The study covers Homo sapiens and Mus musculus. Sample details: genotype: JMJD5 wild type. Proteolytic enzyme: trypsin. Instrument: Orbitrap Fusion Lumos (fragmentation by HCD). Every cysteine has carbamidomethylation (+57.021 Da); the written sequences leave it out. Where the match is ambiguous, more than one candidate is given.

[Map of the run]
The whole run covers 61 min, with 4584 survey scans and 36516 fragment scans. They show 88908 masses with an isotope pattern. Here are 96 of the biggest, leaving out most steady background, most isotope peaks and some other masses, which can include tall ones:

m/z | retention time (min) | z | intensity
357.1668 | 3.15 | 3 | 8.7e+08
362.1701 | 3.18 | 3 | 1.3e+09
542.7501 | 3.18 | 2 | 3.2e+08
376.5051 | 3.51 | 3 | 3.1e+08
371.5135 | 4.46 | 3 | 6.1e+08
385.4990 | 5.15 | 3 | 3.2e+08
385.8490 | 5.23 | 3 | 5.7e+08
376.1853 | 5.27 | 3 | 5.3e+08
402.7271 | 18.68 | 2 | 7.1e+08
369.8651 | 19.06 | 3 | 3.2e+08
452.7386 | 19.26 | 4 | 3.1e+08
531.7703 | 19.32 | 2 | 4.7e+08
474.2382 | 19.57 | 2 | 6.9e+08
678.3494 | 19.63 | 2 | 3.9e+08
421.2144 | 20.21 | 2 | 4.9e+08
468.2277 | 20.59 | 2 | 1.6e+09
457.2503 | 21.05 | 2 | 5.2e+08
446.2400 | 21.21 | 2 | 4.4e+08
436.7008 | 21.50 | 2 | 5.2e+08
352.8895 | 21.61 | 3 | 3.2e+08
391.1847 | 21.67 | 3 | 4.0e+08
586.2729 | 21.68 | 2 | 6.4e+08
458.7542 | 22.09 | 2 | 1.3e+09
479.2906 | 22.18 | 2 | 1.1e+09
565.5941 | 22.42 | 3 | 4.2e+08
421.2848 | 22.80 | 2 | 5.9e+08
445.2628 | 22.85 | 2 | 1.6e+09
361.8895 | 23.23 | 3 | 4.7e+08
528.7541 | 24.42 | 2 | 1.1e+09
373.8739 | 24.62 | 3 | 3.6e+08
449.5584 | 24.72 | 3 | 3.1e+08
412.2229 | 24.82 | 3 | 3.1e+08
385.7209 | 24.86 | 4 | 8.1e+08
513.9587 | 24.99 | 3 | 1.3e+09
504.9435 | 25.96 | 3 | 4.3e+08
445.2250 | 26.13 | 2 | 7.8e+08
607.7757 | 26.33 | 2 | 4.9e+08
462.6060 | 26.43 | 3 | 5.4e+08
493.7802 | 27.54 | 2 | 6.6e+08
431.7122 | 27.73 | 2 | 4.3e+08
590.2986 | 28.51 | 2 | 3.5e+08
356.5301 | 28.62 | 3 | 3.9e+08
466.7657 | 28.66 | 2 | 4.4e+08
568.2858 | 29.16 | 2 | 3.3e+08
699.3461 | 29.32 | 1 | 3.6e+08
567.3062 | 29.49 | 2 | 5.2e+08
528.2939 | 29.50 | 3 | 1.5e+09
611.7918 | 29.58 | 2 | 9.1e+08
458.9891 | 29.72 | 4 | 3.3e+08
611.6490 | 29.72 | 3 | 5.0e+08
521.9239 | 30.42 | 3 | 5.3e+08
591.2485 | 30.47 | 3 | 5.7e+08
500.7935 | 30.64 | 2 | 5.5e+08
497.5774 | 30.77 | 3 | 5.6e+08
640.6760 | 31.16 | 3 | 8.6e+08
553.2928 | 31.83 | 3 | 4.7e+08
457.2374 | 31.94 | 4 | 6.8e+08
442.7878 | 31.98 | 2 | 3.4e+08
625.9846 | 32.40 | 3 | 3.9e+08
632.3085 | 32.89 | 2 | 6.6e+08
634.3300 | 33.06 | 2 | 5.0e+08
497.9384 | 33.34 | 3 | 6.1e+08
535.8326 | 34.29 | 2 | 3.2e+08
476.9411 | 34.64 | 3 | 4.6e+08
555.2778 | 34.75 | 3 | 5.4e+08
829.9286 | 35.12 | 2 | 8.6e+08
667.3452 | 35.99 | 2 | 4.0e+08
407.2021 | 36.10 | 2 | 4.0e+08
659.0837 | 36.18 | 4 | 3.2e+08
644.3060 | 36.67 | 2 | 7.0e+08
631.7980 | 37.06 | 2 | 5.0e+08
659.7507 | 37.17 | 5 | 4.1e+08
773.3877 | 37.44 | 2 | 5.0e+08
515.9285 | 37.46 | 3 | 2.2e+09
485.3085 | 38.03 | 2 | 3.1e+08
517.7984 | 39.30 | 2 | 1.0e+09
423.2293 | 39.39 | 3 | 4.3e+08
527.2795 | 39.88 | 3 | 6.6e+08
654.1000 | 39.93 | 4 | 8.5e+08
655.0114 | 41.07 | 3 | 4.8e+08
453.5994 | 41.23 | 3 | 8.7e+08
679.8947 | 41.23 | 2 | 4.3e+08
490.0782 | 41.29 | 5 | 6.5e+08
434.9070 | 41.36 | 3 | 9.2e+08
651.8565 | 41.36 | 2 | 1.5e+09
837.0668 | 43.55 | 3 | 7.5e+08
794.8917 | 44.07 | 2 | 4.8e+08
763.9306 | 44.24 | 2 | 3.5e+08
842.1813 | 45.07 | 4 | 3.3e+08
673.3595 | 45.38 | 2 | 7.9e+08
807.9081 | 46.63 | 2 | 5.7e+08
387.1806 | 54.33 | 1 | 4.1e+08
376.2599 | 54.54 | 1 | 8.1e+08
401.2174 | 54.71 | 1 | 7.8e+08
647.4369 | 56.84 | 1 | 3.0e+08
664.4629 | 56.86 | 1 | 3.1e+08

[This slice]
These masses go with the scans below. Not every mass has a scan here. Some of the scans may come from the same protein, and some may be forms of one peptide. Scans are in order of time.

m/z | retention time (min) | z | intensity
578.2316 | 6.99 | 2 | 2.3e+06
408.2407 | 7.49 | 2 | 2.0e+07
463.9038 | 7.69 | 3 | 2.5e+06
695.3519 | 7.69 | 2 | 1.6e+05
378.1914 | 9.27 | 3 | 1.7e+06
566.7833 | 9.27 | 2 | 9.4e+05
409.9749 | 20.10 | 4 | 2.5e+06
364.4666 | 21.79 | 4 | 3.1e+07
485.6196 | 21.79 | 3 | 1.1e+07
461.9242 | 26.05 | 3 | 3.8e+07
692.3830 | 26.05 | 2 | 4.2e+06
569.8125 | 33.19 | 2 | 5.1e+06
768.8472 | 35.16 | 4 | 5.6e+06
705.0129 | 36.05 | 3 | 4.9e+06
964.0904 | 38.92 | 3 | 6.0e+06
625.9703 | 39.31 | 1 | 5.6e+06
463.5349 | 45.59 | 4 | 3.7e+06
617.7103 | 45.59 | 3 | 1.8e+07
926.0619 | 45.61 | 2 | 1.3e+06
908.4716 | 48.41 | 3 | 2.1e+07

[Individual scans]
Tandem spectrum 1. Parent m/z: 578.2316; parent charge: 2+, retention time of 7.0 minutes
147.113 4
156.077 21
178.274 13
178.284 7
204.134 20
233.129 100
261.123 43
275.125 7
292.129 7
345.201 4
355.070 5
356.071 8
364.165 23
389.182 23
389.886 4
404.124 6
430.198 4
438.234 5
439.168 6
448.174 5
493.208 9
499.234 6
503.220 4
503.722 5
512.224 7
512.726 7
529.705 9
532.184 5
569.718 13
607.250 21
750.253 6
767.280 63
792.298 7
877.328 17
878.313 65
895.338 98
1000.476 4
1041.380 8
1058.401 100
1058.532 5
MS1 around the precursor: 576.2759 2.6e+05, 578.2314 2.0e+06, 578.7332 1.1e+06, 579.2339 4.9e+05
Labelled peaks: 147.113 -> y1 +K, 204.134 -> y2 +G, 364.165 -> y3 +C, 493.208 -> y4 +E, 607.250 -> y5 +N, 767.280 -> y6 +C, 895.338 -> y7 +Q, 448.174 -> y7++, 1058.401 -> y8 +Y, 529.705 -> y8++, 261.123 -> b2 +PY, 389.182 -> b3 +Q, 792.298 -> b6 +CNE, 750.253 -> y6-NH3, 877.328 -> y7-H2O, 878.313 -> y7-NH3, 439.168 -> y7-H2O++, 1041.380 -> y8-NH3, 532.184 -> b4-NH3, 233.129 -> a2, 569.718 -> prec-NH3++, 292.129 -> YQ internal, 404.124 -> CNE internal
Possible peptides: {"PYQCNECGK": "99%"}
Source protein: Zinc finger and SCAN domain-containing protein 26 (ZSCAN26, Q16670) (or a close relative)

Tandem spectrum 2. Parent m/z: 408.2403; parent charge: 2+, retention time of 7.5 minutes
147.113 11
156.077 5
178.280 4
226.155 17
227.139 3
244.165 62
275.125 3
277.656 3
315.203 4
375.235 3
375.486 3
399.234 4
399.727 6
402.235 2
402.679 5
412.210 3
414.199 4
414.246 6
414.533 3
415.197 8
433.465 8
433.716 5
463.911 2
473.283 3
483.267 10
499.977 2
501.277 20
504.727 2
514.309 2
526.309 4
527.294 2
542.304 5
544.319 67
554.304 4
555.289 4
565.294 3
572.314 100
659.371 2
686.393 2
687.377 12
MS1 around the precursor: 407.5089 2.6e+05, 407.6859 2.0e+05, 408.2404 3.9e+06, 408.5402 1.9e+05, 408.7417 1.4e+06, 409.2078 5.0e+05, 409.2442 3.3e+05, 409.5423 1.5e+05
Labelled peaks: 147.113 -> y1 +K, 244.165 -> y2 +P, 315.203 -> y3 +A, 402.235 -> y4 +S, 659.371 -> y7 +SAV, 414.246 -> b4, 501.277 -> b5 +S, 572.314 -> b6 +A, 226.155 -> y2-H2O, 227.139 -> y2-NH3, 483.267 -> b5-H2O, 554.304 -> b6-H2O, 555.289 -> b6-NH3, 277.656 -> b6-H2O++, 473.283 -> a5, 544.319 -> a6, 399.234 -> prec-H2O++, 399.727 -> prec-NH3++
Possible peptides: {"RSAVSAPK": "99%"}
Source protein: Tyrosine-protein phosphatase non-receptor type 13 (PTPN13, Q12923)

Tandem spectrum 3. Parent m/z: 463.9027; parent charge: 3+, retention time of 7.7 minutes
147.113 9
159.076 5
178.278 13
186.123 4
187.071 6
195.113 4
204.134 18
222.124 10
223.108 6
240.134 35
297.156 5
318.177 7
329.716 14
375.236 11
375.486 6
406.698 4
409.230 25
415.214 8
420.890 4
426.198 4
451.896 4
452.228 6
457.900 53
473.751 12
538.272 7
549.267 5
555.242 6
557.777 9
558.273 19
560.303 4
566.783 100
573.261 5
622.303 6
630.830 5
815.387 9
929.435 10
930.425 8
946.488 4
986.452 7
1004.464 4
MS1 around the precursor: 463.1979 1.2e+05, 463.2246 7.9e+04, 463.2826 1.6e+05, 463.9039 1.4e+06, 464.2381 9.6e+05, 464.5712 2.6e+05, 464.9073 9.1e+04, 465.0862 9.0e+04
Labelled peaks: 147.113 -> y1 +K, 204.134 -> y2 +G, 318.177 -> y3 +N, 560.303 -> y5 +IE, 409.230 -> y7++ +TR, 946.488 -> y8 +E, 473.751 -> y8++, 538.272 -> y9++ +E, 566.783 -> y10++ +G, 630.830 -> y11++ +K, 420.890 -> y11+++, 622.303 -> b11++, 186.123 -> y2-H2O, 557.777 -> y10-H2O++, 558.273 -> y10-NH3++, 240.134 -> b2-H2O, 297.156 -> b3-H2O, 426.198 -> b4-H2O, 555.242 -> b5-H2O, 406.698 -> b7-H2O++, 457.900 -> prec-H2O+++, 159.076 -> GE-CO internal, 187.071 -> GE internal
Possible peptides: {"EKGEETRIENGK": "99%"}
Source protein: Zinc finger and SCAN domain-containing protein 26 (ZSCAN26, Q16670)

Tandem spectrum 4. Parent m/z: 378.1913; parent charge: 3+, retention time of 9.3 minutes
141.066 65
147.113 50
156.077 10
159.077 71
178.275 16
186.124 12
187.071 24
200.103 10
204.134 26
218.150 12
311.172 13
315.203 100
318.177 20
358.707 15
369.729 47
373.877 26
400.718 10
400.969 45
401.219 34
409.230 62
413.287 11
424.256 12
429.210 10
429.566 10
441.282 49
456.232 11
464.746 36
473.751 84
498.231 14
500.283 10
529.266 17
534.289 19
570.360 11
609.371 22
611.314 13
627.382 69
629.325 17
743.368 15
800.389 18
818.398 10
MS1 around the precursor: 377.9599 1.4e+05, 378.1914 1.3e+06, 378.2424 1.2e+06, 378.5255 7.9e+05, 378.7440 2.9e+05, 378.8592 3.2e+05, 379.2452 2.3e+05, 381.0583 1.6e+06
Relative to scan 3, this peptide measures about 257.13 Da lighter. Recurring here: that scan's y1, y2, y3, y7++ and y8++.
Labelled peaks: 147.113 -> y1 +K, 204.134 -> y2 +G, 318.177 -> y3 +N, 358.707 -> y6++ +RIE, 409.230 -> y7++ +T, 473.751 -> y8++ +E, 187.071 -> b2 +GE, 429.210 -> y4-H2O, 400.718 -> y7-NH3++, 464.746 -> y8-H2O++, 529.266 -> y9-H2O++, 159.077 -> a2, 500.283 -> ETRI internal
Possible peptides: {"GEETRIENGK": "99%"}
Source protein: Zinc finger and SCAN domain-containing protein 26 (ZSCAN26, Q16670)
Probably mixed in: KGAAIPAK, 2+, precursor 378.24. Ions: 186.124 -> b2, 218.150 -> y2, 315.203 -> y3, 441.282 -> b5, 570.360 -> y6, 609.371 -> b7, 627.382 -> y7

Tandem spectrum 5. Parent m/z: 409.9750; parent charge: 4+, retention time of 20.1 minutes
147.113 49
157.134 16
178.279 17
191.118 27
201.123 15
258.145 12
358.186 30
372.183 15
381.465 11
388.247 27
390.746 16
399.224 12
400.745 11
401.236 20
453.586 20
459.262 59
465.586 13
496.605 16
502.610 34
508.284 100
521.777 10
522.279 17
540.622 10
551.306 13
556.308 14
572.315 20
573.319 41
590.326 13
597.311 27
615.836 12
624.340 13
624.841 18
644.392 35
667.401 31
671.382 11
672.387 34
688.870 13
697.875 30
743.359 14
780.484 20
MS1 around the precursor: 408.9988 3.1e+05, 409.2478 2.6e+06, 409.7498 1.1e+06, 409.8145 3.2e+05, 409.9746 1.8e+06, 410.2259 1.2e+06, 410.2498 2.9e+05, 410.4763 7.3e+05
Labelled peaks: 147.113 -> y1 +K, 667.401 -> y5, 780.484 -> y6 +L, 390.746 -> y6++, 459.262 -> y11+++, 508.284 -> y12+++ +F, 381.465 -> y12++++, 258.145 -> y2-NH3, 551.306 -> y4-NH3
Possible peptides: {"(carb)-AFQRSSHLVRHQK": "35%"}
Source protein: Zinc finger and SCAN domain-containing protein 26 (ZSCAN26, Q16670), if the peptide is right

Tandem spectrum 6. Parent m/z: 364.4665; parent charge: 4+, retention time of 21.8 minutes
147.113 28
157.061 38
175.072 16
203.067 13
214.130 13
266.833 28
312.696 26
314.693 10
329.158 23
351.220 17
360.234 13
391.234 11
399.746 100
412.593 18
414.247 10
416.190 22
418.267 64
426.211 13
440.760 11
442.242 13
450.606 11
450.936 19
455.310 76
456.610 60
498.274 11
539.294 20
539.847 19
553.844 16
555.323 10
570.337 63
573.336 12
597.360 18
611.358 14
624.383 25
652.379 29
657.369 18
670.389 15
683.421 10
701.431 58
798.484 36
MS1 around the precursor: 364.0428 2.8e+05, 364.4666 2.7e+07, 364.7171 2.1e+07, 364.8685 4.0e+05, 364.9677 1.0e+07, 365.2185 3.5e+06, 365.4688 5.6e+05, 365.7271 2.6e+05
Labelled peaks: 147.113 -> y1 +K, 701.431 -> y6, 351.220 -> y6++, 798.484 -> y7 +P, 399.746 -> y7++, 266.833 -> y7+++, 418.267 -> y11+++, 456.610 -> y12+++ +D, 203.067 -> b2 +SD, 416.190 -> b4 +GR, 657.369 -> b6 +LK, 683.421 -> y6-H2O, 391.234 -> y7-NH3++, 175.072 -> a2, 214.130 -> GR internal, 329.158 -> DGR internal, 426.211 -> PGDR internal, 442.242 -> DGRL internal, 455.310 -> GRLK internal, 539.294 -> PGDRL internal, 652.379 -> PGDRLI internal
Possible peptides: {"SDGRLKPGDRLIK": "99%"}
Source protein: Tyrosine-protein phosphatase non-receptor type 13 (PTPN13, Q12923)

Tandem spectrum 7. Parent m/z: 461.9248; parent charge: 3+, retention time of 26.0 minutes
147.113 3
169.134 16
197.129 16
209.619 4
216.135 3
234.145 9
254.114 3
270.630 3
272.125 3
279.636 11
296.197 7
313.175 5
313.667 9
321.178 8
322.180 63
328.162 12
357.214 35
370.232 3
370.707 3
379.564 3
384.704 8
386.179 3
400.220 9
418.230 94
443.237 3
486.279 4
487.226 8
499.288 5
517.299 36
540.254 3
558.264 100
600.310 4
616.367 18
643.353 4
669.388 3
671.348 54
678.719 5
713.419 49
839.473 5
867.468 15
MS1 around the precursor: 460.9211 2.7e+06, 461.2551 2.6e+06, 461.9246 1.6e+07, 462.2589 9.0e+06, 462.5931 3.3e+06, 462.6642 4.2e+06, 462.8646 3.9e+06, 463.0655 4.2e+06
Labelled peaks: 147.113 -> y1 +K, 234.145 -> y2 +S, 321.178 -> y3 +S, 418.230 -> y4 +P, 209.619 -> y4++, 517.299 -> y5 +V, 616.367 -> y6 +V, 713.419 -> y7 +P, 357.214 -> y7++, 443.237 -> b4, 558.264 -> b5 +D, 279.636 -> b5++, 671.348 -> b6 +L, 384.704 -> b7++ +P, 867.468 -> b8 +V, 216.135 -> y2-H2O, 400.220 -> y4-H2O, 499.288 -> y5-H2O, 540.254 -> b5-H2O, 270.630 -> b5-H2O++, 643.353 -> a6, 839.473 -> a8, 169.134 -> PV-CO internal, 197.129 -> PV internal, 254.114 -> PSS-H2O internal, 272.125 -> PSS internal, 296.197 -> PVV internal, 386.179 -> RND internal, 487.226 -> TRND internal
Possible peptides: {"ATRNDLPVVPSSK": "99%"}
Source protein: Tyrosine-protein phosphatase non-receptor type 13 (PTPN13, Q12923)

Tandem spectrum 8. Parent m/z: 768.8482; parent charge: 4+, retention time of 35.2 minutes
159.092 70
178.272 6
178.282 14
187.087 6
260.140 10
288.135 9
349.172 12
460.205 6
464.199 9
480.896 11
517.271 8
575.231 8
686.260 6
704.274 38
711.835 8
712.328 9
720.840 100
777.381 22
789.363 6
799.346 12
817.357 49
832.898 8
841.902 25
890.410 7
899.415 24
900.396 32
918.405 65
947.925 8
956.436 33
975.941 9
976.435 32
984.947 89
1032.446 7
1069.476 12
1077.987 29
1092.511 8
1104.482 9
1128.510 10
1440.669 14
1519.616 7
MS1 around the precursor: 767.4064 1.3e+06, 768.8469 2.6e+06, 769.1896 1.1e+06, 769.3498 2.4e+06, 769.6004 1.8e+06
Labelled peaks: 349.172 -> y3 +SDK, 464.199 -> y4 +D, 1440.669 -> y12, 720.840 -> y12++, 480.896 -> y12+++, 777.381 -> y13++ +L, 841.902 -> y14++ +E, 899.415 -> y15++ +D, 956.436 -> y16++ +N, 984.947 -> y17++ +G, 1077.987 -> y18++ +W, 1128.510 -> y19++ +T, 460.205 -> b4, 575.231 -> b5 +D, 704.274 -> b6 +E, 817.357 -> b7 +I, 918.405 -> b8 +T, 1104.482 -> b9 +W, 1519.616 -> b13, 711.835 -> y12-H2O++, 712.328 -> y12-NH3++, 832.898 -> y14-H2O++, 890.410 -> y15-H2O++, 947.925 -> y16-NH3++, 975.941 -> y17-H2O++, 976.435 -> y17-NH3++, 1069.476 -> y18-NH3++, 686.260 -> b6-H2O, 799.346 -> b7-H2O, 900.396 -> b8-H2O, 789.363 -> a7, 260.140 -> TW-CO internal, 288.135 -> TW internal, 159.092 -> W immonium
Possible peptides: {"KTDDDEITWGNDELPIERTNHEDSDK": "99%"}
Source protein: Tyrosine-protein phosphatase non-receptor type 13 (PTPN13, Q12923)

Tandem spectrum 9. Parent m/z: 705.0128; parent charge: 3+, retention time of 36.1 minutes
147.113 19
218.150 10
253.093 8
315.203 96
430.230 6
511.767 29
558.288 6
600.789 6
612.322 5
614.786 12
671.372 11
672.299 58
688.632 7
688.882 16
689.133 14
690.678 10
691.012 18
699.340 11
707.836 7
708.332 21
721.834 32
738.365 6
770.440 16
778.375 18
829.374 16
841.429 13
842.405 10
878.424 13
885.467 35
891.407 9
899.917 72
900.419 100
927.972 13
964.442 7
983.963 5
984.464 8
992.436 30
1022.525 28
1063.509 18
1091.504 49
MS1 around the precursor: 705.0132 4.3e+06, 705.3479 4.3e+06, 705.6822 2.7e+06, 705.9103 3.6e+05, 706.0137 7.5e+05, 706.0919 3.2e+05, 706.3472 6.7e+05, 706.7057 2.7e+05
Labelled peaks: 147.113 -> y1 +K, 218.150 -> y2 +A, 315.203 -> y3 +P, 430.230 -> y4 +D, 558.288 -> y5 +Q, 671.372 -> y6 +I, 770.440 -> y7 +V, 885.467 -> y8 +D, 1022.525 -> y9 +H, 511.767 -> y9++, 612.322 -> b5, 829.374 -> b7 +GC, 992.436 -> b8 +Y, 1091.504 -> b9 +V, 614.786 -> b10++ +H, 672.299 -> b11++ +D, 721.834 -> b12++ +V, 778.375 -> b13++ +I, 842.405 -> b14++ +Q, 899.917 -> b15++ +D, 983.963 -> b17++ +PA, 891.407 -> b15-NH3++, 964.442 -> a8, 1063.509 -> a9, 699.340 -> prec-NH3+++, 253.093 -> HD internal, 900.419 -> b15++ 13C, 984.464 -> b17++ 13C
Possible peptides: {"(carb)-GNQRIGCYVHDVIQDPAK": "65%"}
Source protein: Tyrosine-protein phosphatase non-receptor type 13 (PTPN13, Q12923), if the peptide is right

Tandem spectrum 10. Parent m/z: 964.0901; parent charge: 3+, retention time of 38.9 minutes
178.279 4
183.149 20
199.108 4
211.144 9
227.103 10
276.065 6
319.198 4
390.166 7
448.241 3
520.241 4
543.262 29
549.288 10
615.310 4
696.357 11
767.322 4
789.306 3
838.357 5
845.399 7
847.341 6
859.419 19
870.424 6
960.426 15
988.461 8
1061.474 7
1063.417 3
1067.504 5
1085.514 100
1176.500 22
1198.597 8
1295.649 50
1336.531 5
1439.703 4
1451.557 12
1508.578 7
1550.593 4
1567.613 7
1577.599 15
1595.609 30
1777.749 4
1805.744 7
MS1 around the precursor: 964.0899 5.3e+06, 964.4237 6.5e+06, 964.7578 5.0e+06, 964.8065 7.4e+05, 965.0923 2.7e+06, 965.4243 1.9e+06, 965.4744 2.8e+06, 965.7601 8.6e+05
Labelled peaks: 319.198 -> y3 +ATK, 448.241 -> y4 +E, 549.288 -> y5 +T, 696.357 -> y6 +F, 859.419 -> y7 +Y, 988.461 -> y8 +E, 1085.514 -> y9 +P, 543.262 -> y9++, 1198.597 -> y10 +L, 1295.649 -> y11 +P, 1439.703 -> y13 +GS, 615.310 -> b5, 845.399 -> b7 +TE, 960.426 -> b8 +D, 1061.474 -> b9 +T, 1176.500 -> b10 +D, 1336.531 -> b11 +C, 1451.557 -> b12 +D, 1508.578 -> b13 +G, 1595.609 -> b14 +S, 1805.744 -> b16 +PL, 1067.504 -> y9-H2O, 1577.599 -> b14-H2O, 789.306 -> b14-H2O++, 1567.613 -> a14, 1777.749 -> a16, 183.149 -> PL-CO internal, 199.108 -> PE-CO internal, 211.144 -> PL internal, 227.103 -> PE internal, 276.065 -> DC internal, 390.166 -> PEY internal, 767.322 -> PEYFTE internal
Possible peptides: {"LSEERTEDTDCDGSPLPEYFTEATK": "99%"}
Source protein: Tyrosine-protein phosphatase non-receptor type 13 (PTPN13, Q12923)

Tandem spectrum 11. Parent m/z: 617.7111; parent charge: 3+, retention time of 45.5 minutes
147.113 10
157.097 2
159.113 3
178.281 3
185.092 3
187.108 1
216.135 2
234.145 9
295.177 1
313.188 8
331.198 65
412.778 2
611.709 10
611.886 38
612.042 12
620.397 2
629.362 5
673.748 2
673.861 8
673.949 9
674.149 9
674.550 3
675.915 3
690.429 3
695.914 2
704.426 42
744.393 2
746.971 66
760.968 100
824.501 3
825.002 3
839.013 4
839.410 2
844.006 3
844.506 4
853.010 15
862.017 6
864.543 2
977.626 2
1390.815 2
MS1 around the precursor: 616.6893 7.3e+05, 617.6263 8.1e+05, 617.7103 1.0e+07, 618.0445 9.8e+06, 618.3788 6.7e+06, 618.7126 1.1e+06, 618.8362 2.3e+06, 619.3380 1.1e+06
Labelled peaks: 147.113 -> y1 +K, 234.145 -> y2 +S, 331.198 -> y3 +P, 629.362 -> y6 +QGI, 744.393 -> y7 +D, 187.108 -> b2 +SV, 412.778 -> b7++, 611.886 -> b11++, 675.915 -> b12++ +Q, 704.426 -> b13++ +G, 760.968 -> b14++ +I, 853.010 -> b16++ +PS, 216.135 -> y2-H2O, 313.188 -> y3-H2O, 157.097 -> y3-H2O++, 824.501 -> y15-NH3++, 864.543 -> b8-NH3, 977.626 -> b9-NH3, 1390.815 -> b13-NH3, 695.914 -> b13-NH3++, 844.006 -> b16-H2O++, 844.506 -> b16-NH3++, 159.113 -> a2, 611.709 -> prec-H2O+++, 612.042 -> prec-NH3+++, 185.092 -> PS internal, 825.002 -> y15-NH3++ 13C
Possible peptides: {"SVIRVLRGLLDQGIPSK": "99%"}
Source protein: Tyrosine-protein phosphatase non-receptor type 13 (PTPN13, Q12923)

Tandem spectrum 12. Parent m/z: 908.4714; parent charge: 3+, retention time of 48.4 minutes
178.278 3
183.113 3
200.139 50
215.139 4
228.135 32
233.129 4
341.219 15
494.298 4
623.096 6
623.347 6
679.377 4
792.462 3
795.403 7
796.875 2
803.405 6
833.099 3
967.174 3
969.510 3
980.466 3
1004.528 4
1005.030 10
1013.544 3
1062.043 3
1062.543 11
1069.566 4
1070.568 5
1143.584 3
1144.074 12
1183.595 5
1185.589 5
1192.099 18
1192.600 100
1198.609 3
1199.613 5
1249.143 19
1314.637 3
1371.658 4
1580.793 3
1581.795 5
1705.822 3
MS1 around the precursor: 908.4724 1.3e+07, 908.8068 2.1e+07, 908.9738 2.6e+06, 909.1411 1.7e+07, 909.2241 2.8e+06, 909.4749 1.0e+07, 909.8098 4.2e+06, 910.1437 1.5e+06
Labelled peaks: 494.298 -> y4, 679.377 -> y6 +NA, 792.462 -> y7 +I, 1069.566 -> y10 +GGY, 1198.609 -> y11 +E, 1580.793 -> y15, 1004.528 -> y19++, 1062.043 -> y20++ +D, 1143.584 -> y21++ +Y, 1192.099 -> y22++ +P, 228.135 -> b2 +NI, 341.219 -> b3 +L, 1183.595 -> y22-NH3++, 200.139 -> a2, 1005.030 -> y19++ 13C, 1070.568 -> y10 13C, 1199.613 -> y11 13C, 1581.795 -> y15 13C
Possible peptides: {"NILPYDATRVPLGDEGGYINASFIK": "90%"}
Source protein: Tyrosine-protein phosphatase non-receptor type 13 (PTPN13, Q12923)

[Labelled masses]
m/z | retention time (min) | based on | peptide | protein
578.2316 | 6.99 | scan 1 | PYQCNECGK | ZSCAN26 (or a close relative)
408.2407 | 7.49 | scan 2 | RSAVSAPK | PTPN13
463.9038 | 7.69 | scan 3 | EKGEETRIENGK | ZSCAN26
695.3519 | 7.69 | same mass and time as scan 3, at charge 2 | EKGEETRIENGK | ZSCAN26
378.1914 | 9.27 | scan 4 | GEETRIENGK | ZSCAN26
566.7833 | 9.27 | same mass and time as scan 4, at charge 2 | GEETRIENGK | ZSCAN26
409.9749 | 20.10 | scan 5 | (carb)-AFQRSSHLVRHQK (only a guess) | ZSCAN26, if the peptide is right
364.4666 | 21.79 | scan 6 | SDGRLKPGDRLIK | PTPN13
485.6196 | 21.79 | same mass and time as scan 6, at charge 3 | SDGRLKPGDRLIK | PTPN13
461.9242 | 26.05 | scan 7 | ATRNDLPVVPSSK | PTPN13
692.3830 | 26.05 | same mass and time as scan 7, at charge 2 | ATRNDLPVVPSSK | PTPN13
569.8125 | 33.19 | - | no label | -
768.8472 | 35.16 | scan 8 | KTDDDEITWGNDELPIERTNHEDSDK | PTPN13
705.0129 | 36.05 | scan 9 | (carb)-GNQRIGCYVHDVIQDPAK (uncertain) | PTPN13, if the peptide is right
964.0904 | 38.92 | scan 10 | LSEERTEDTDCDGSPLPEYFTEATK | PTPN13
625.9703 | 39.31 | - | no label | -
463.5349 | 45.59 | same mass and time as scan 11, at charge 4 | SVIRVLRGLLDQGIPSK | PTPN13
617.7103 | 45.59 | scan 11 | SVIRVLRGLLDQGIPSK | PTPN13
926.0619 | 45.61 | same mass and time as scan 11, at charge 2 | SVIRVLRGLLDQGIPSK | PTPN13
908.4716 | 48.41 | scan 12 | NILPYDATRVPLGDEGGYINASFIK | PTPN13

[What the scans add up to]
- Scans 1, 3 and 4: 3 peptides of Zinc finger and SCAN domain-containing protein 26 (ZSCAN26, Q16670). These scans cover residues 177-188 and 309-317 of its 478 residues. 1 of the peptides could also come from a close relative. Scan 5 may belong here too.
- Scans 2, 6, 7, 8, 10, 11 and 12: 7 peptides of Tyrosine-protein phosphatase non-receptor type 13 (PTPN13, Q12923). These scans cover residues 1824-1836, 1962-1982, 2094-2118, 2143-2168, 2199-2215 and 2245-2269 of its 2485 residues. Scan 9 may belong here too.